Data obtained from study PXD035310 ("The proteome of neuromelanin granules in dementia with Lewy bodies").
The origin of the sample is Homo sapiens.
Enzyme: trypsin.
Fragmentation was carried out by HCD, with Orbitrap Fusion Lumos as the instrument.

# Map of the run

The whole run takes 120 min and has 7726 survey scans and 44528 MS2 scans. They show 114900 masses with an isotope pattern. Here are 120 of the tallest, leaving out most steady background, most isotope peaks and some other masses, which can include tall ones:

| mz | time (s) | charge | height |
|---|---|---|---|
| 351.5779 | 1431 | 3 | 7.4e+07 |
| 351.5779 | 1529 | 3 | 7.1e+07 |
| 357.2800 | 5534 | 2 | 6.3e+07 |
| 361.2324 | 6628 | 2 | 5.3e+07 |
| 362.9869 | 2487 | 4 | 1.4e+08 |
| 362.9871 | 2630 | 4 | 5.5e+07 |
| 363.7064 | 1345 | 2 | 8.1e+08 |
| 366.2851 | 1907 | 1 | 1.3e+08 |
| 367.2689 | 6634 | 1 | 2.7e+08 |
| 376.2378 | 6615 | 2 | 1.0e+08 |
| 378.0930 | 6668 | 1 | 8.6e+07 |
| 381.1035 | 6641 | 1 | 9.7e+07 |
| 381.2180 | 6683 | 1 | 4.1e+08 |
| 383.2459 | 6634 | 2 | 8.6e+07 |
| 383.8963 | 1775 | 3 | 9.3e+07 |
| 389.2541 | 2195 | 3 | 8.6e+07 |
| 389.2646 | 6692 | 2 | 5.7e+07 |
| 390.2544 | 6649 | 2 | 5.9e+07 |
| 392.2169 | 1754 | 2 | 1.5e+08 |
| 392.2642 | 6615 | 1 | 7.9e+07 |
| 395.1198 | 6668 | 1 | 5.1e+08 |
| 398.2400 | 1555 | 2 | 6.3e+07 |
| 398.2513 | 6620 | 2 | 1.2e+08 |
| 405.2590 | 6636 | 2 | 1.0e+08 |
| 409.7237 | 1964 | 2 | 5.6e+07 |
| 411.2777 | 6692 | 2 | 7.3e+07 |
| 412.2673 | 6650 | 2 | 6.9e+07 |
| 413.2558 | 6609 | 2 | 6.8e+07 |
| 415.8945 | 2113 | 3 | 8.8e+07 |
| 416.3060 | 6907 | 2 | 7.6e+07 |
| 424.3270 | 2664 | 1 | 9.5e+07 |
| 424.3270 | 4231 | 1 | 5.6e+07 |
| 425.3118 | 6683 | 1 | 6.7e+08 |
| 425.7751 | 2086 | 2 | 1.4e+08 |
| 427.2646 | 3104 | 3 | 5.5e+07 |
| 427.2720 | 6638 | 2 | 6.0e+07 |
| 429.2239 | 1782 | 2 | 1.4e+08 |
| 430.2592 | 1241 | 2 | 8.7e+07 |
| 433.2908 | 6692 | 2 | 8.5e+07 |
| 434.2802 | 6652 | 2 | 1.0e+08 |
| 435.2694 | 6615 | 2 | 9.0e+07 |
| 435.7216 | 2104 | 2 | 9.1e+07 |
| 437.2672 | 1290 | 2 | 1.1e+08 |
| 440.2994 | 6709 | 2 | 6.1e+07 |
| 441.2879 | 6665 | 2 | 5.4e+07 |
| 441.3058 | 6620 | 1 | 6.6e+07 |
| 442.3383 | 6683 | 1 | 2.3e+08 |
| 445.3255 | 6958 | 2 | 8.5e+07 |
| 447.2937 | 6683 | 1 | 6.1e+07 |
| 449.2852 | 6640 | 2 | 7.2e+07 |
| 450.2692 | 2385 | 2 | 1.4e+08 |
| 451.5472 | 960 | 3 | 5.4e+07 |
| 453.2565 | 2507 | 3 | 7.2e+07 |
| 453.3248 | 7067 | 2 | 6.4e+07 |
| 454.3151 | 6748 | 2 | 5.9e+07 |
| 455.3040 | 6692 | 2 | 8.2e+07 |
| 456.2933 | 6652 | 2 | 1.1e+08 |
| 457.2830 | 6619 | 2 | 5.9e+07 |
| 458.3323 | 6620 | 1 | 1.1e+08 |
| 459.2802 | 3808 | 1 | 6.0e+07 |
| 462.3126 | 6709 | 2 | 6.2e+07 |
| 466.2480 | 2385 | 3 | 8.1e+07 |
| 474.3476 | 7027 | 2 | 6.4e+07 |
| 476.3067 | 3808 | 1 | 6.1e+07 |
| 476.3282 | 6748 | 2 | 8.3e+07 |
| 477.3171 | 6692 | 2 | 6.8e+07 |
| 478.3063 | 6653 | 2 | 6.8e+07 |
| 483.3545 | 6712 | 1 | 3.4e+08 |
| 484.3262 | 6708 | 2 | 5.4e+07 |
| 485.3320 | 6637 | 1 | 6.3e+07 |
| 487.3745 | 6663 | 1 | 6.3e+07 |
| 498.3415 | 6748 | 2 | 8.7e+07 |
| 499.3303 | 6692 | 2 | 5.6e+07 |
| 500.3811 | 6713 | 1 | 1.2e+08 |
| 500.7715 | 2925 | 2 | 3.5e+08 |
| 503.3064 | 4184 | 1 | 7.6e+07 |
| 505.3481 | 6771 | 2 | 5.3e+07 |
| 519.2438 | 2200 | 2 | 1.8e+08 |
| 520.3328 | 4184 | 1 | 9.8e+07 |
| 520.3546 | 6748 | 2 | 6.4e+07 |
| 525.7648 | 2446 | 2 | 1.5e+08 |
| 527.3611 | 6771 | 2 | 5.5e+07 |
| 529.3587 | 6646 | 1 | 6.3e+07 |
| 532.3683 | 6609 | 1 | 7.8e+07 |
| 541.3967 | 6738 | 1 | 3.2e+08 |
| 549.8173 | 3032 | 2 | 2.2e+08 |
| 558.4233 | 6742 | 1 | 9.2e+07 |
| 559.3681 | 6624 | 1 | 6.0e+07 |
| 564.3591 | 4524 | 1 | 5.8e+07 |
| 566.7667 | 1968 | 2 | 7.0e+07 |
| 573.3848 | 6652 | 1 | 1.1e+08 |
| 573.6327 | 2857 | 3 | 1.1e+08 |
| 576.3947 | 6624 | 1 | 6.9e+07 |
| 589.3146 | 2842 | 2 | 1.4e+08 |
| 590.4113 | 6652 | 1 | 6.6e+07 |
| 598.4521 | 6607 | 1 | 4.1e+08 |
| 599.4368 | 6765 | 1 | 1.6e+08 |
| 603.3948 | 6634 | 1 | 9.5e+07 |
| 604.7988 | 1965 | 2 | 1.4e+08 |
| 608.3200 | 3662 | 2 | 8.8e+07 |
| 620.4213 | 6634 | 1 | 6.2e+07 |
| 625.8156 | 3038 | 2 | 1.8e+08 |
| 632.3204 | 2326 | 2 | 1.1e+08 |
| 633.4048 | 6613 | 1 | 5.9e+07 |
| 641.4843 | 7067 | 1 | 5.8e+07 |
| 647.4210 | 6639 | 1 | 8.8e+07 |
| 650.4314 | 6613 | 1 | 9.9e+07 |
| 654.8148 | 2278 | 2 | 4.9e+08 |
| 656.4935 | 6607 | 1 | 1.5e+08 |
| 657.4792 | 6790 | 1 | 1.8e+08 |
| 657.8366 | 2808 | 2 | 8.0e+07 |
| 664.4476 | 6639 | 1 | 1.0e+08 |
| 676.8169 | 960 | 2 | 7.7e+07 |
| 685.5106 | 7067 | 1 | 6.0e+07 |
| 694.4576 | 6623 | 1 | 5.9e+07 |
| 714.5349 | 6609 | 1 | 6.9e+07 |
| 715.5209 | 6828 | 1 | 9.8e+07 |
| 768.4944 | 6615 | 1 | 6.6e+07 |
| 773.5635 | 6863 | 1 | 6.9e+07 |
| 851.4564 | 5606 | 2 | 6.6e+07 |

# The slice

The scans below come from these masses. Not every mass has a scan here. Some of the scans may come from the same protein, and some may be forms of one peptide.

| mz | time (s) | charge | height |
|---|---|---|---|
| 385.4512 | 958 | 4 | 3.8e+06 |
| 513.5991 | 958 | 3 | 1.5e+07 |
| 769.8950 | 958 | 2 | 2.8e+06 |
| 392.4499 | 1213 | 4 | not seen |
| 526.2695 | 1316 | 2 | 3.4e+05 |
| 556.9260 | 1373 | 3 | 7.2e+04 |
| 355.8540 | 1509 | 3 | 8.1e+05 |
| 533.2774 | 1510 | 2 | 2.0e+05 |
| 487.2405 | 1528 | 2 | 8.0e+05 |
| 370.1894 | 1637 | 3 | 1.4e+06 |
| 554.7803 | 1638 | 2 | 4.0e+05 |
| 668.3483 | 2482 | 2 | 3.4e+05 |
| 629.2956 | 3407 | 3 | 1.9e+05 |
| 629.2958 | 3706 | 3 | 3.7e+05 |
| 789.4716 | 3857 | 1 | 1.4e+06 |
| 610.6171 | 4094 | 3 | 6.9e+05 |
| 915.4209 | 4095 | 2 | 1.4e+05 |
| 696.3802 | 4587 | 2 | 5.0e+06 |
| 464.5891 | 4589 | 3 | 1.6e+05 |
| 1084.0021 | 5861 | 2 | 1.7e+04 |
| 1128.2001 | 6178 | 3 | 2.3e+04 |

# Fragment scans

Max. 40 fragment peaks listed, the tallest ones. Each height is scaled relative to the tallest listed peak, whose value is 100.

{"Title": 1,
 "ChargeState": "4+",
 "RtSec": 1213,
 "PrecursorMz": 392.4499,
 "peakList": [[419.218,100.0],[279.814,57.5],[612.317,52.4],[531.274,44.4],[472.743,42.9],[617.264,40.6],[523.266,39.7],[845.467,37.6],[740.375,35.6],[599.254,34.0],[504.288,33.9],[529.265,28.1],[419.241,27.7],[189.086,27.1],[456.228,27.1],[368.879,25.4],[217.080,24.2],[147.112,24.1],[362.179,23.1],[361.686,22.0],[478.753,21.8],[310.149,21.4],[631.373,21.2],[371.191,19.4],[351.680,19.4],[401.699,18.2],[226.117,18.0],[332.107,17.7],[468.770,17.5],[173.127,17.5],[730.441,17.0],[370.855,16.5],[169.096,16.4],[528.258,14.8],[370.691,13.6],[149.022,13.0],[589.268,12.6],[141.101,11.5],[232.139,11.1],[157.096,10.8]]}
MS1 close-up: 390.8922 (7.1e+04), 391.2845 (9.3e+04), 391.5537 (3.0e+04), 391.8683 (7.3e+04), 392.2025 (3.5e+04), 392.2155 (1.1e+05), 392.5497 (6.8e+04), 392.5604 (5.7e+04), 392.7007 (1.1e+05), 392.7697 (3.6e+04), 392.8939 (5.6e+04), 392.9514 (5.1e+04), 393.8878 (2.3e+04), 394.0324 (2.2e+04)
What each peak is: y2 +GR at 232.14 | y4 +SH at 456.23 | y5 +K[+27.9949] at 612.32 | y6 +Q at 740.38 | y6²⁺ at 370.69 | y7²⁺ +P at 419.22 | y7³⁺ at 279.81 | b3 +TAH at 310.15 | b6 +YGS at 617.26 | y6-H2O²⁺ at 361.69 | y6-NH3²⁺ at 362.18 | b6-H2O at 599.25 | a6 at 589.27 | int PQ at 226.12
Suggested sequence: TAHYGSLPQK[+27.9949]SHGR (0.90)
From: Myelin basic protein (MBP, P02686)

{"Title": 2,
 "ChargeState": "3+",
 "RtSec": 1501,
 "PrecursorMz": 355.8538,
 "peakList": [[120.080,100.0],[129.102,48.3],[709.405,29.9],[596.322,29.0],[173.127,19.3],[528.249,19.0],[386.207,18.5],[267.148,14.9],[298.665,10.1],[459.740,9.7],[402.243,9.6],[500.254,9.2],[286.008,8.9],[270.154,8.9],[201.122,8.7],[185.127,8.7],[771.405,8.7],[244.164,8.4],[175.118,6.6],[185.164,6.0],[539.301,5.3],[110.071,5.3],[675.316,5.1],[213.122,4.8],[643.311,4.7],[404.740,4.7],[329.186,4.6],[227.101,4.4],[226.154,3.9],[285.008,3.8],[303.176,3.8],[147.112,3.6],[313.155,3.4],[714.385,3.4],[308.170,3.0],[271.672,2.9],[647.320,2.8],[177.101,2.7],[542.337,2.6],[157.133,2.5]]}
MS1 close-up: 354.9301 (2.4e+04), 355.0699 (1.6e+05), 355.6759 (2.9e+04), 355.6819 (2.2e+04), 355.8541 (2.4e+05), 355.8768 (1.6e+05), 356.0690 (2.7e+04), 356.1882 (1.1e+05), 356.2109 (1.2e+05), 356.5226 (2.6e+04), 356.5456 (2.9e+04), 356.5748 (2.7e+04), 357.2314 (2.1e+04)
What each peak is: y1 +K at 147.11 | y2 +P at 244.16 | y5 +R[+14.0157]GA at 542.34 | y5²⁺ at 271.67 | y6²⁺ +D at 329.19 | y7 +G at 714.39 | y8 +G at 771.41 | y8²⁺ at 386.21 | y9²⁺ +F at 459.74 | y1-H2O at 129.10 | y2-H2O at 226.15 | a2 at 267.15 | imm F at 120.08
Suggested sequence: FFGGDR[+14.0157]GAPK (0.85)
From: Myelin basic protein (MBP, P02686)

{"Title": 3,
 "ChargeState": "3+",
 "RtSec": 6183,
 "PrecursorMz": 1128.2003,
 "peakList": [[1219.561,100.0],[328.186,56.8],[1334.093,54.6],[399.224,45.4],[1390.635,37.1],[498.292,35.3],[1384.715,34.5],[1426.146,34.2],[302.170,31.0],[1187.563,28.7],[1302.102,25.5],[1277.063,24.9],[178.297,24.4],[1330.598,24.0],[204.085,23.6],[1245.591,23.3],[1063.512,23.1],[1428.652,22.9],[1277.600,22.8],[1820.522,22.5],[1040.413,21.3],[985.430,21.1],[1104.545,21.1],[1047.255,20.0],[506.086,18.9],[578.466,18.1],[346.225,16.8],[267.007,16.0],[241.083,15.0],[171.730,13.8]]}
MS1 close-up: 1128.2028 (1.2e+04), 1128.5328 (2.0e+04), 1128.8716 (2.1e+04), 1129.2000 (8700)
What each peak is: none
Suggested sequence: not identified

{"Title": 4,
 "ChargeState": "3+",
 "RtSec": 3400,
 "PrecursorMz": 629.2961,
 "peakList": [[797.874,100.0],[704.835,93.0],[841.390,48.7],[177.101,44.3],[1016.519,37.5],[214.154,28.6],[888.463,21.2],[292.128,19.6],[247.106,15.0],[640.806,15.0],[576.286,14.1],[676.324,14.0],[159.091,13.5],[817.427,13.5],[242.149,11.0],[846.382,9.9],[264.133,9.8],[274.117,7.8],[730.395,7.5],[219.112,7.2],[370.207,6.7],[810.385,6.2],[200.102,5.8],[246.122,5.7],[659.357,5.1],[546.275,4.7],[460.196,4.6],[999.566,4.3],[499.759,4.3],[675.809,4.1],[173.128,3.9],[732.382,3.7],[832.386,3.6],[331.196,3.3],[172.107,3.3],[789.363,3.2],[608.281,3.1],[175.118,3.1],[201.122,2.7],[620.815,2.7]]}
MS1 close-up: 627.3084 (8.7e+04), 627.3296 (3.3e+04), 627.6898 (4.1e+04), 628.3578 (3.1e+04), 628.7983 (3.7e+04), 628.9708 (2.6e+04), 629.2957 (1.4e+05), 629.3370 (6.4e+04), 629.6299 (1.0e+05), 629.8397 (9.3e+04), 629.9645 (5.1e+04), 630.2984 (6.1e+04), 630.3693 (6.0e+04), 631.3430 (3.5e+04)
What each peak is: none
Suggested sequence: unknown

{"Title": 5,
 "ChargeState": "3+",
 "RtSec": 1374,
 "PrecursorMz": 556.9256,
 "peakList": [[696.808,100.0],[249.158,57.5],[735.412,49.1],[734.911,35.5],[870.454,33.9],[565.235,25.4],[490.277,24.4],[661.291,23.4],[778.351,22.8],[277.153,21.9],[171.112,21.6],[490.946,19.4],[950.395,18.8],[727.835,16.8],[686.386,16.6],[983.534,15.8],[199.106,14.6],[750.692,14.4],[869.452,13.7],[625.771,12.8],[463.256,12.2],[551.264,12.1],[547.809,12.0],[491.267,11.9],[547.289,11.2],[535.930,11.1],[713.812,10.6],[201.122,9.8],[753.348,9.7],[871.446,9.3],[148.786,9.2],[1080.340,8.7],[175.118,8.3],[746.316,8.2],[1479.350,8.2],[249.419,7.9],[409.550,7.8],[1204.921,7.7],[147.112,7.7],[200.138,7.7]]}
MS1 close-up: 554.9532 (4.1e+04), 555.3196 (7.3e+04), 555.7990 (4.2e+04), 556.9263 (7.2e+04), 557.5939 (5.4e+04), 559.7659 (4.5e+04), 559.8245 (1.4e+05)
What each peak is: y1 +R at 175.12 | y4 +TC[+57.0215]E at 565.24 | y6 +NV at 778.35 | y8 +DG at 950.40 | y10²⁺ +DK[+57.0215] at 625.77 | y11²⁺ +A at 661.29 | y12²⁺ +A at 696.81 | y13²⁺ +L at 753.35 | b2 +YL at 277.15 | a2 at 249.16 | int VT at 201.12
Suggested sequence: YLAADK[+57.0215]DGNVTC[+57.0215]ER (0.40); or YLAAD[+57.0215]KDGNVTC[+57.0215]ER (0.35)
The peaks do not settle the modification site.
From: Fascin (FSCN1, Q16658), if the peptide is right

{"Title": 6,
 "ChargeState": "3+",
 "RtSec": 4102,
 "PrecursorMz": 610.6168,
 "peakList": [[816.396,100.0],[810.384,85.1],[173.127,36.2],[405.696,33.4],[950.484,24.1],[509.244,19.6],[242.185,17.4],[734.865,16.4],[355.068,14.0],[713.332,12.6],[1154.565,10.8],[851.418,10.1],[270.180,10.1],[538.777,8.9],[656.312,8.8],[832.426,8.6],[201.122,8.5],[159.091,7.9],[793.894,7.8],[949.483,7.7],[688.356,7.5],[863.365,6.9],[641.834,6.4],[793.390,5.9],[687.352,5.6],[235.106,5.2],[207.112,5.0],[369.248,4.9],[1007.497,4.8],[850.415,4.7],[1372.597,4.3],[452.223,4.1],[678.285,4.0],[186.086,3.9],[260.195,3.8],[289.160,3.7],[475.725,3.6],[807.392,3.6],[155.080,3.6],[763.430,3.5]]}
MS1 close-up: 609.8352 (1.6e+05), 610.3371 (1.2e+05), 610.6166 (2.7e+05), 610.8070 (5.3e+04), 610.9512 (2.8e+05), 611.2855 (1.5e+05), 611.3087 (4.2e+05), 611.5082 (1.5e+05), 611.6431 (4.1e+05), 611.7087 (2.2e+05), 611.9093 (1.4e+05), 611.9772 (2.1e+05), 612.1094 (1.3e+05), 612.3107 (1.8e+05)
What each peak is: y3 +GGR at 289.16 | y4 +Y at 452.22 | y5 +G at 509.24 | y6 +F at 656.31 | y7 +G at 713.33 | y8 +P at 810.38 | y8²⁺ at 405.70 | b2 +FS at 235.11 | b6 at 678.29 | b8 +GQ at 863.37 | y9-NH3²⁺ at 475.73 | a2 at 207.11 | imm W at 159.09
Suggested sequence: FSWGAEGQR[+0.9840]PGFGYGGR (0.90)
From: Myelin basic protein (MBP, P02686)

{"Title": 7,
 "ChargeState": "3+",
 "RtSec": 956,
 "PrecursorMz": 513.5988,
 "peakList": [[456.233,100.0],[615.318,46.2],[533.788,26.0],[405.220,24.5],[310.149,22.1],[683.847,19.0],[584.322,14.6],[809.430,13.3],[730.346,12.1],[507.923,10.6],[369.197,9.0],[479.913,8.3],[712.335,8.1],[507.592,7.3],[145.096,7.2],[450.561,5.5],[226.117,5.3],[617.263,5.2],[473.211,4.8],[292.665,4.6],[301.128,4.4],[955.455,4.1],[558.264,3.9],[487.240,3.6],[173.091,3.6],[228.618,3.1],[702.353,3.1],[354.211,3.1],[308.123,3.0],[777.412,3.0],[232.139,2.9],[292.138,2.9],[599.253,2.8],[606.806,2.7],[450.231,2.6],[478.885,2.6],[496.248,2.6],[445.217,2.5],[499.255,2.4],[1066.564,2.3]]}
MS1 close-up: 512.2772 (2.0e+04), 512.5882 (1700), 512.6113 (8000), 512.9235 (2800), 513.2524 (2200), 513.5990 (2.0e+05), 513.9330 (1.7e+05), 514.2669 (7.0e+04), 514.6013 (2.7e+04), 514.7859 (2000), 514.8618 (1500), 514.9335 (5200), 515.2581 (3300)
Compared with scan 1, the neutral mass is about 28.00 Da lighter. Recurring here: scan 1's b3, b6, y2 and y4. Shifted by that mass, divided by the ion's charge: scan 1's y5 to 584.32, y7²⁺ to 405.22.
What each peak is: y2 +GR at 232.14 | y3 +H at 369.20 | y4 +S at 456.23 | y4²⁺ at 228.62 | y5 +K at 584.32 | y5²⁺ at 292.67 | y7 +PQ at 809.43 | y7²⁺ at 405.22 | y10 +GSL at 1066.56 | y10²⁺ at 533.79 | y11²⁺ +Y at 615.32 | y12²⁺ +H at 683.85 | y13³⁺ +A at 479.91 | b2 +TA at 173.09 | b3 +H at 310.15 | b4 +Y at 473.21 | b6 +GS at 617.26 | b7 +L at 730.35 | b9 +PQ at 955.46 | y11-NH3²⁺ at 606.81 | b3-H2O at 292.14 | b6-H2O at 599.25 | b7-H2O at 712.34 | a2 at 145.10 | a4 at 445.22 | a7 at 702.35 | precursor-H2O³⁺ at 507.59 | precursor-NH3³⁺ at 507.92 | int PQ at 226.12 | int HY at 301.13 | int YGS at 308.12 | int PQK at 354.21
Suggested sequence: TAHYGSLPQKSHGR (0.99)
From: Myelin basic protein (MBP, P02686)

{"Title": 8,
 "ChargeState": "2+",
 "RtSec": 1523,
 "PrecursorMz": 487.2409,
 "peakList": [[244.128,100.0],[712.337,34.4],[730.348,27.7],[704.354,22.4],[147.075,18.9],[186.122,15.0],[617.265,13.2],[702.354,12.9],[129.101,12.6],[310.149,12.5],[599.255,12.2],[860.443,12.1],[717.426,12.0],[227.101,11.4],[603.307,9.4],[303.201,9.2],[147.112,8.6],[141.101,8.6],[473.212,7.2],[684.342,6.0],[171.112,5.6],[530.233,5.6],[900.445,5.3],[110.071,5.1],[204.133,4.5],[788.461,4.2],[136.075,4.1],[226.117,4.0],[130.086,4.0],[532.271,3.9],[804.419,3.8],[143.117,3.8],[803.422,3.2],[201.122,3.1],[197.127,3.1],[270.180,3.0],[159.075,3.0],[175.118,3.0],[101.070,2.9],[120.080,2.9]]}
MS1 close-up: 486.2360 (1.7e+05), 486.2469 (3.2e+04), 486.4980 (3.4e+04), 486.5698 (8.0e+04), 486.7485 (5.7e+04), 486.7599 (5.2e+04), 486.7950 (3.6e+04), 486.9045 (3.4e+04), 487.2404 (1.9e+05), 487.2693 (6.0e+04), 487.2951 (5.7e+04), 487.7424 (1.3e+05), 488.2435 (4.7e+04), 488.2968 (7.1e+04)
Relative to scan 7, the neutral mass is about 565.31 Da lighter. Recurring here: scan 7's b3, b4, b6 and b7. Moved by the same mass: scan 7's y7 to 244.13 (y2 here).
What each peak is: y1 +Q at 147.08 | y2 +P at 244.13 | b3 +TAH at 310.15 | b4 +Y at 473.21 | b5 +G at 530.23 | b6 +S at 617.27 | b7 +L at 730.35 | y2-H2O at 226.12 | y2-NH3 at 227.10 | b6-H2O at 599.26 | b7-H2O at 712.34 | a7 at 702.35 | int SL at 201.12 | imm Q at 101.07 | imm H at 110.07 | imm Y at 136.08
Suggested sequence: TAHYGSLPQ (0.99)
From: Myelin basic protein (MBP, P02686)

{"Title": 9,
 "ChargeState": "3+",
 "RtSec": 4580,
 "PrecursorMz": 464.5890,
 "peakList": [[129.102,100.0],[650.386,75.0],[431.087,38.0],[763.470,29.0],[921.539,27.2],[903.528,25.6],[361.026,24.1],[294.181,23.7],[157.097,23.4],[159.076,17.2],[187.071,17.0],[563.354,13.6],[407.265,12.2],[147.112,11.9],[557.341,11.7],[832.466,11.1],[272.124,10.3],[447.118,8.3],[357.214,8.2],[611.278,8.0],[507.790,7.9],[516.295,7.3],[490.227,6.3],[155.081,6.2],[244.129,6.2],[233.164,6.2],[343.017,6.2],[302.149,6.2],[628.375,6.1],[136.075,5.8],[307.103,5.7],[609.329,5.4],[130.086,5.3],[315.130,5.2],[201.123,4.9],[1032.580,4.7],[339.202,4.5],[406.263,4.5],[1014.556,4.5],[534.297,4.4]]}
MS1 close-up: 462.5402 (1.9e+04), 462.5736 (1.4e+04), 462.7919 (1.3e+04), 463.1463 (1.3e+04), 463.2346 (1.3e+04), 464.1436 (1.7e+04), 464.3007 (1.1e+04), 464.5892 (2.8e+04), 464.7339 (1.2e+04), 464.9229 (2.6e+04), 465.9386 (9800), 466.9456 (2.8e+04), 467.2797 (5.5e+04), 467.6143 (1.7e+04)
What each peak is: y1 +K at 147.11 | y2 +F at 294.18 | y3 +I at 407.27 | y4 +K[+27.9949] at 563.35 | y5 +S at 650.39 | y6 +L at 763.47 | y8 +GT at 921.54 | b2 +GV at 157.10 | b3 +D at 272.12 | y1-NH3 at 130.09 | y8-H2O at 903.53 | y9-NH3 at 1032.58 | y9-H2O²⁺ at 516.30 | y11-H2O²⁺ at 609.33 | b7-H2O at 611.28 | a2 at 129.10 | a3 at 244.13 | int GT at 159.08 | int DA at 187.07 | int LS at 201.12 | int DAQ at 315.13 | int LSK[+27.9949]-H2O at 339.20 | int LSK[+27.9949] at 357.21
Suggested sequence: GVDAQGTLSK[+27.9949]IFK (0.90)
From: Myelin basic protein (MBP, P02686)

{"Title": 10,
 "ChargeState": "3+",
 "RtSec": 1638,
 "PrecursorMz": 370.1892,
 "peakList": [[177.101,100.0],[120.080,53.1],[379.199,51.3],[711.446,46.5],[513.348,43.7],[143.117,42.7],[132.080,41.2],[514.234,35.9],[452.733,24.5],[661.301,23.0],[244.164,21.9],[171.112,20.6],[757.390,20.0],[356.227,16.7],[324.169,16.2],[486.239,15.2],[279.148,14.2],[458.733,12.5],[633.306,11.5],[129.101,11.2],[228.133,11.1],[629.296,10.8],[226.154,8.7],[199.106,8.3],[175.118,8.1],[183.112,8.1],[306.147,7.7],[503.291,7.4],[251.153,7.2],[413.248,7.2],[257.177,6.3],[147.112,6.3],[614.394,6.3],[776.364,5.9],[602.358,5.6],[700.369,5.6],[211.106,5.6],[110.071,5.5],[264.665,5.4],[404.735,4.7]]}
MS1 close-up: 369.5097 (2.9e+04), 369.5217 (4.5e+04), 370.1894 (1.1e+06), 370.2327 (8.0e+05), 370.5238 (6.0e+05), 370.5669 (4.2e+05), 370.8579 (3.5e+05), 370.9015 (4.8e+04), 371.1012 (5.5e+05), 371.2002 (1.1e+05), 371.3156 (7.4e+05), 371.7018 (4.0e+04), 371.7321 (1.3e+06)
Against scan 2, this peptide measures about 43.01 Da heavier. Recurring here: that scan's y1 and y2. Shifted by that mass: that scan's y7 to 757.39 (y8 here).
What each peak is: y1 +K at 147.11 | y2 +P at 244.16 | y5²⁺ +RGA at 264.67 | y7 +GD at 700.37 | y8 +G at 757.39 | y8²⁺ at 379.20 | y9²⁺ +F at 452.73 | y1-H2O at 129.10 | y2-H2O at 226.15 | a1 at 177.10 | a2 at 324.17 | imm F at 120.08
Suggested sequence: [+57.0215]-FFGGDRGAPK (0.85)
From: Myelin basic protein (MBP, P02686)

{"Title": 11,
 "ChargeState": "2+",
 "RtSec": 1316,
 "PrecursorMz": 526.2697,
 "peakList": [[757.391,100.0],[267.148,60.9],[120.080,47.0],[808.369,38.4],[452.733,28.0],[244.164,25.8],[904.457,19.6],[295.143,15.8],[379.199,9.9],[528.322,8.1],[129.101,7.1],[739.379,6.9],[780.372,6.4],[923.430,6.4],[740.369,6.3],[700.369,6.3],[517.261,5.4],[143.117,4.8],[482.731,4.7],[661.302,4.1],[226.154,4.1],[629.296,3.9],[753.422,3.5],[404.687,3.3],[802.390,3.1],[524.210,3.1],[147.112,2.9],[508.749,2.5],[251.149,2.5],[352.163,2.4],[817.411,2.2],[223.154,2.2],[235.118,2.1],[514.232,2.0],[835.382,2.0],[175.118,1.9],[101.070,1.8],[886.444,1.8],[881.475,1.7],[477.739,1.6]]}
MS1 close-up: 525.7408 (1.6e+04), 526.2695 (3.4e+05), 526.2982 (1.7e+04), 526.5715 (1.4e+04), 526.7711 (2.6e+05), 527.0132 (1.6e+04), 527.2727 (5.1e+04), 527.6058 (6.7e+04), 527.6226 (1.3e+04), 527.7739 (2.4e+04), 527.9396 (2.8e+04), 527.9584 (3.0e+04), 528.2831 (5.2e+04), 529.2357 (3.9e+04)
Against scan 10, the neutral mass is about 57.02 Da lighter. Recurring here: that scan's y1, y2, y7, y8, y8²⁺ and y9²⁺.
What each peak is: y1 +K at 147.11 | y2 +P at 244.16 | y5 +RGA at 528.32 | y7 +GD at 700.37 | y8 +G at 757.39 | y8²⁺ at 379.20 | y9 +F at 904.46 | y9²⁺ at 452.73 | b2 +FF at 295.14 | b3 +G at 352.16 | b5 +GD at 524.21 | b8 +RGA at 808.37 | b8²⁺ at 404.69 | y1-H2O at 129.10 | y2-H2O at 226.15 | y8-H2O at 739.38 | y8-NH3 at 740.37 | y9-H2O at 886.44 | a2 at 267.15 | a8 at 780.37 | precursor-H2O²⁺ at 517.26 | imm F at 120.08
Suggested sequence: FFGGDRGAPK (0.99)
From: Myelin basic protein (MBP, P02686)

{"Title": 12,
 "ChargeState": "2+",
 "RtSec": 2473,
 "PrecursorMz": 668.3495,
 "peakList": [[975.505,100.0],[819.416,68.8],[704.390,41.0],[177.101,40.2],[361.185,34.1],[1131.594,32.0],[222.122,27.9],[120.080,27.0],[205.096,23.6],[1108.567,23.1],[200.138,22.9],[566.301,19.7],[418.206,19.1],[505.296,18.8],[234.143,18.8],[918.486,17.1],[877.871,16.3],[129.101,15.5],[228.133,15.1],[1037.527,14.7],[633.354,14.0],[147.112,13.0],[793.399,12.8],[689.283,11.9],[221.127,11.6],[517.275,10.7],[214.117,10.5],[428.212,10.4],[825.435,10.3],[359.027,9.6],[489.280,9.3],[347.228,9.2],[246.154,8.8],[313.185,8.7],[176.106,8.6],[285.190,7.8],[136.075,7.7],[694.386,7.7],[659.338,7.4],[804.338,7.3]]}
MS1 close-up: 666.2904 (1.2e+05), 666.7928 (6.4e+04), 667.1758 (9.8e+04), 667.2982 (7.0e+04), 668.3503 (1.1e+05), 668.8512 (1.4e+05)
What each peak is: y1 +K at 147.11 | y2 +S at 234.14 | y3 +L at 347.23 | y5 +GT at 505.30 | y6 +Q at 633.35 | y7 +A at 704.39 | y8 +D at 819.42 | y9 +V at 918.49 | y10 +G at 975.51 | y11 +K[+27.9949] at 1131.59 | y11²⁺ at 566.30 | b2 +GF at 205.10 | b3 +K[+27.9949] at 361.19 | b4 +G at 418.21 | b5 +V at 517.28 | y1-H2O at 129.10 | a2 at 177.10 | a5 at 489.28 | precursor-H2O²⁺ at 659.34 | int K[+27.9949]G at 214.12 | int K[+27.9949]GV at 313.19 | int K[+27.9949]GVD at 428.21 | imm F at 120.08
Suggested sequence: GFK[+27.9949]GVDAQGTLSK (0.90)
From: Myelin basic protein (MBP, P02686)

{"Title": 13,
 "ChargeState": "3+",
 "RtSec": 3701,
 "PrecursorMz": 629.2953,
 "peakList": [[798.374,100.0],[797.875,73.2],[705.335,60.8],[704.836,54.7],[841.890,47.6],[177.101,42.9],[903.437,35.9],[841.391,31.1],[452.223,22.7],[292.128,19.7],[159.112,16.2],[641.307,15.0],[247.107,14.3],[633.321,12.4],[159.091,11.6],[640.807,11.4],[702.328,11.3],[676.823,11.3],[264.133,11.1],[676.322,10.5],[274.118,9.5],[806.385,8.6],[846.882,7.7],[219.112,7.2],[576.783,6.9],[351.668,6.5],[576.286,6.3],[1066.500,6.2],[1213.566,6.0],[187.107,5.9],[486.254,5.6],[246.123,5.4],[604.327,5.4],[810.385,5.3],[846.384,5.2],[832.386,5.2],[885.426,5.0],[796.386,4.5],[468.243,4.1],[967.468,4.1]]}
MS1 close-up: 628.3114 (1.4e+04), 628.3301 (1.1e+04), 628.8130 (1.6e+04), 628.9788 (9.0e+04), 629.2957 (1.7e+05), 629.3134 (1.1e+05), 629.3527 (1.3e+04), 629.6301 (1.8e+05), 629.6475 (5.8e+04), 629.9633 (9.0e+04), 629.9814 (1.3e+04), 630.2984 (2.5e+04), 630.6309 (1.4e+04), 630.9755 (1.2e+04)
What each peak is: y4 at 452.22 | y8 at 810.39 | y11²⁺ +GQR at 576.29 | y12²⁺ +E at 640.81 | y13²⁺ +A at 676.32 | y14²⁺ +G at 704.84 | y15²⁺ +W at 797.88 | y16²⁺ +S at 841.39 | b2 +[+57.0215]-FS at 292.13 | y16-H2O²⁺ at 832.39 | b2-H2O at 274.12 | a1 at 177.10 | a2 at 264.13 | imm W at 159.09 | y11²⁺+i at 576.78 | y12²⁺+i at 641.31 | y13²⁺+i at 676.82 | y14²⁺+i at 705.34 | y15²⁺+i at 798.37 | y16²⁺+i at 841.89
Suggested sequence: [+57.0215]-FSWGAEGQRPGFGYGGR (0.70)
From: Myelin basic protein (MBP, P02686), if the peptide is right

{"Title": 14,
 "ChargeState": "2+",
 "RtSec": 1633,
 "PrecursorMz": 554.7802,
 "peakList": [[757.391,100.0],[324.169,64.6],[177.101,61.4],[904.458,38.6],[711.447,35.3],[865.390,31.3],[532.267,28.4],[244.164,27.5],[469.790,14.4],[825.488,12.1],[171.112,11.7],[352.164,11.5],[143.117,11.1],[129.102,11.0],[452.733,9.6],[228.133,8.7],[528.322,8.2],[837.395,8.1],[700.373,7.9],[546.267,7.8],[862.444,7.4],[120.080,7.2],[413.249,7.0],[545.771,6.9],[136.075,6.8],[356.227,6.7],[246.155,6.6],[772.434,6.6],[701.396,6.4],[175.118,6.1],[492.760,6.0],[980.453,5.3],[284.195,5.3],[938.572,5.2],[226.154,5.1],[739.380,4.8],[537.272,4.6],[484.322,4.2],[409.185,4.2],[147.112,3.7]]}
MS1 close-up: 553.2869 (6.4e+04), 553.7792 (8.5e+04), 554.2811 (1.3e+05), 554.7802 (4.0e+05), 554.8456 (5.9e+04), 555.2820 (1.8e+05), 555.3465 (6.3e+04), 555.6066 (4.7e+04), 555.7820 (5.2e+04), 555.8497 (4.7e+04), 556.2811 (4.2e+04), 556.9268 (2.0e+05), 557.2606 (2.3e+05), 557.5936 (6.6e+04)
The same neutral mass as scan 10, in a different charge state and at about the same time. Recurring here: that scan's y1, y2, y7, y8 and y9²⁺.
What each peak is: y1 +K at 147.11 | y2 +P at 244.16 | y5 +RGA at 528.32 | y7 +GD at 700.37 | y8 +G at 757.39 | y9 +F at 904.46 | y9²⁺ at 452.73 | b2 +[+57.0215]-FF at 352.16 | b3 +G at 409.19 | b8 at 865.39 | y1-H2O at 129.10 | y2-H2O at 226.15 | y8-H2O at 739.38 | a1 at 177.10 | a2 at 324.17 | a8 at 837.40 | precursor-H2O²⁺ at 545.77 | precursor-NH3²⁺ at 546.27 | imm F at 120.08
Suggested sequence: [+57.0215]-FFGGDRGAPK (0.85)
From: Myelin basic protein (MBP, P02686)

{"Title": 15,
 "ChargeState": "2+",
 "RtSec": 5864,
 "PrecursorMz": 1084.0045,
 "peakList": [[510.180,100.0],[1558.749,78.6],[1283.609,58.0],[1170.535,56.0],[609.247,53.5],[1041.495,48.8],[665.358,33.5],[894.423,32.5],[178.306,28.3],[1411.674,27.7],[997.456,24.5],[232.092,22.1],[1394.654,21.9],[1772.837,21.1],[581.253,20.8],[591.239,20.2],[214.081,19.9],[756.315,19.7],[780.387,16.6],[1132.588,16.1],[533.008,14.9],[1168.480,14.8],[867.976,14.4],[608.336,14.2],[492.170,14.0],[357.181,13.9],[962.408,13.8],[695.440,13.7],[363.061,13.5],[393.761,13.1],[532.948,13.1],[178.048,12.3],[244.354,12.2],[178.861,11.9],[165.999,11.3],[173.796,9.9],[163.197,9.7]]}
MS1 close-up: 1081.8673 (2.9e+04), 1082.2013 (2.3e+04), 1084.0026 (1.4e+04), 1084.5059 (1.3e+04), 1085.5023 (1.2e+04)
What each peak is: y5 at 608.34 | y6 +G at 665.36 | y7 +D at 780.39 | y8 +N at 894.42 | y9 +F at 1041.50 | y10 +E at 1170.54 | y11 +L at 1283.61 | y12 +Q at 1411.67 | y13 +F at 1558.75 | y15 +DV at 1772.84 | b2 +[+57.0215]-SS at 232.09 | b4 +YD at 510.18 | b5 +V at 609.25 | b6 +F at 756.32 | b8 +QL at 997.46 | y12-NH3 at 1394.65 | b2-H2O at 214.08 | b4-H2O at 492.17 | b5-H2O at 591.24 | a5 at 581.25
Suggested sequence: [+57.0215]-SSYDVFQLEFNDGAYNIK (0.70)
From: Fascin (FSCN1, Q16658), if the peptide is right

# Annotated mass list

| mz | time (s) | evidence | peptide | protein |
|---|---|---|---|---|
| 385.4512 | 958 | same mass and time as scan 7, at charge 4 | TAHYGSLPQKSHGR | MBP |
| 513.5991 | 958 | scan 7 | TAHYGSLPQKSHGR | MBP |
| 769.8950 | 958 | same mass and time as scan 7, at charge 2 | TAHYGSLPQKSHGR | MBP |
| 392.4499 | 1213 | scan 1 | TAHYGSLPQK[+27.9949]SHGR | MBP |
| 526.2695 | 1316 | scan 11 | FFGGDRGAPK | MBP |
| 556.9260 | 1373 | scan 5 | YLAADK[+57.0215]DGNVTC[+57.0215]ER (only a guess) | FSCN1, if the peptide is right |
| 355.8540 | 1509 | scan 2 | FFGGDR[+14.0157]GAPK | MBP |
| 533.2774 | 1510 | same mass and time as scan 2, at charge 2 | FFGGDR[+14.0157]GAPK | MBP |
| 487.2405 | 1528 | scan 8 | TAHYGSLPQ | MBP |
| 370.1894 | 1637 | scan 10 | [+57.0215]-FFGGDRGAPK | MBP |
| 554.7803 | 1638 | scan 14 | [+57.0215]-FFGGDRGAPK | MBP |
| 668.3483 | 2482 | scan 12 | GFK[+27.9949]GVDAQGTLSK | MBP |
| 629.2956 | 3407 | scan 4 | unknown | - |
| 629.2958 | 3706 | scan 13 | [+57.0215]-FSWGAEGQRPGFGYGGR (uncertain) | MBP, if the peptide is right |
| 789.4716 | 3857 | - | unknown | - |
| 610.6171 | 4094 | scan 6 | FSWGAEGQR[+0.9840]PGFGYGGR | MBP |
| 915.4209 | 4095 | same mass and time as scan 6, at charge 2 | FSWGAEGQR[+0.9840]PGFGYGGR | MBP |
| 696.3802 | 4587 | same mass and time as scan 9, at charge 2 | GVDAQGTLSK[+27.9949]IFK | MBP |
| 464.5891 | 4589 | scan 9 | GVDAQGTLSK[+27.9949]IFK | MBP |
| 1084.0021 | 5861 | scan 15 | [+57.0215]-SSYDVFQLEFNDGAYNIK (uncertain) | FSCN1, if the peptide is right |
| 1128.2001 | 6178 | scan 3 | unknown | - |

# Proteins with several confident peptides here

- Scans 1, 2, 6, 7, 8, 9, 10, 11, 12 and 14: 6 peptides of Myelin basic protein (MBP, P02686). These scans cover residues 178-187, 200-213, 248-264 and 274-289 of its 304 residues. Scan 13 may belong here too.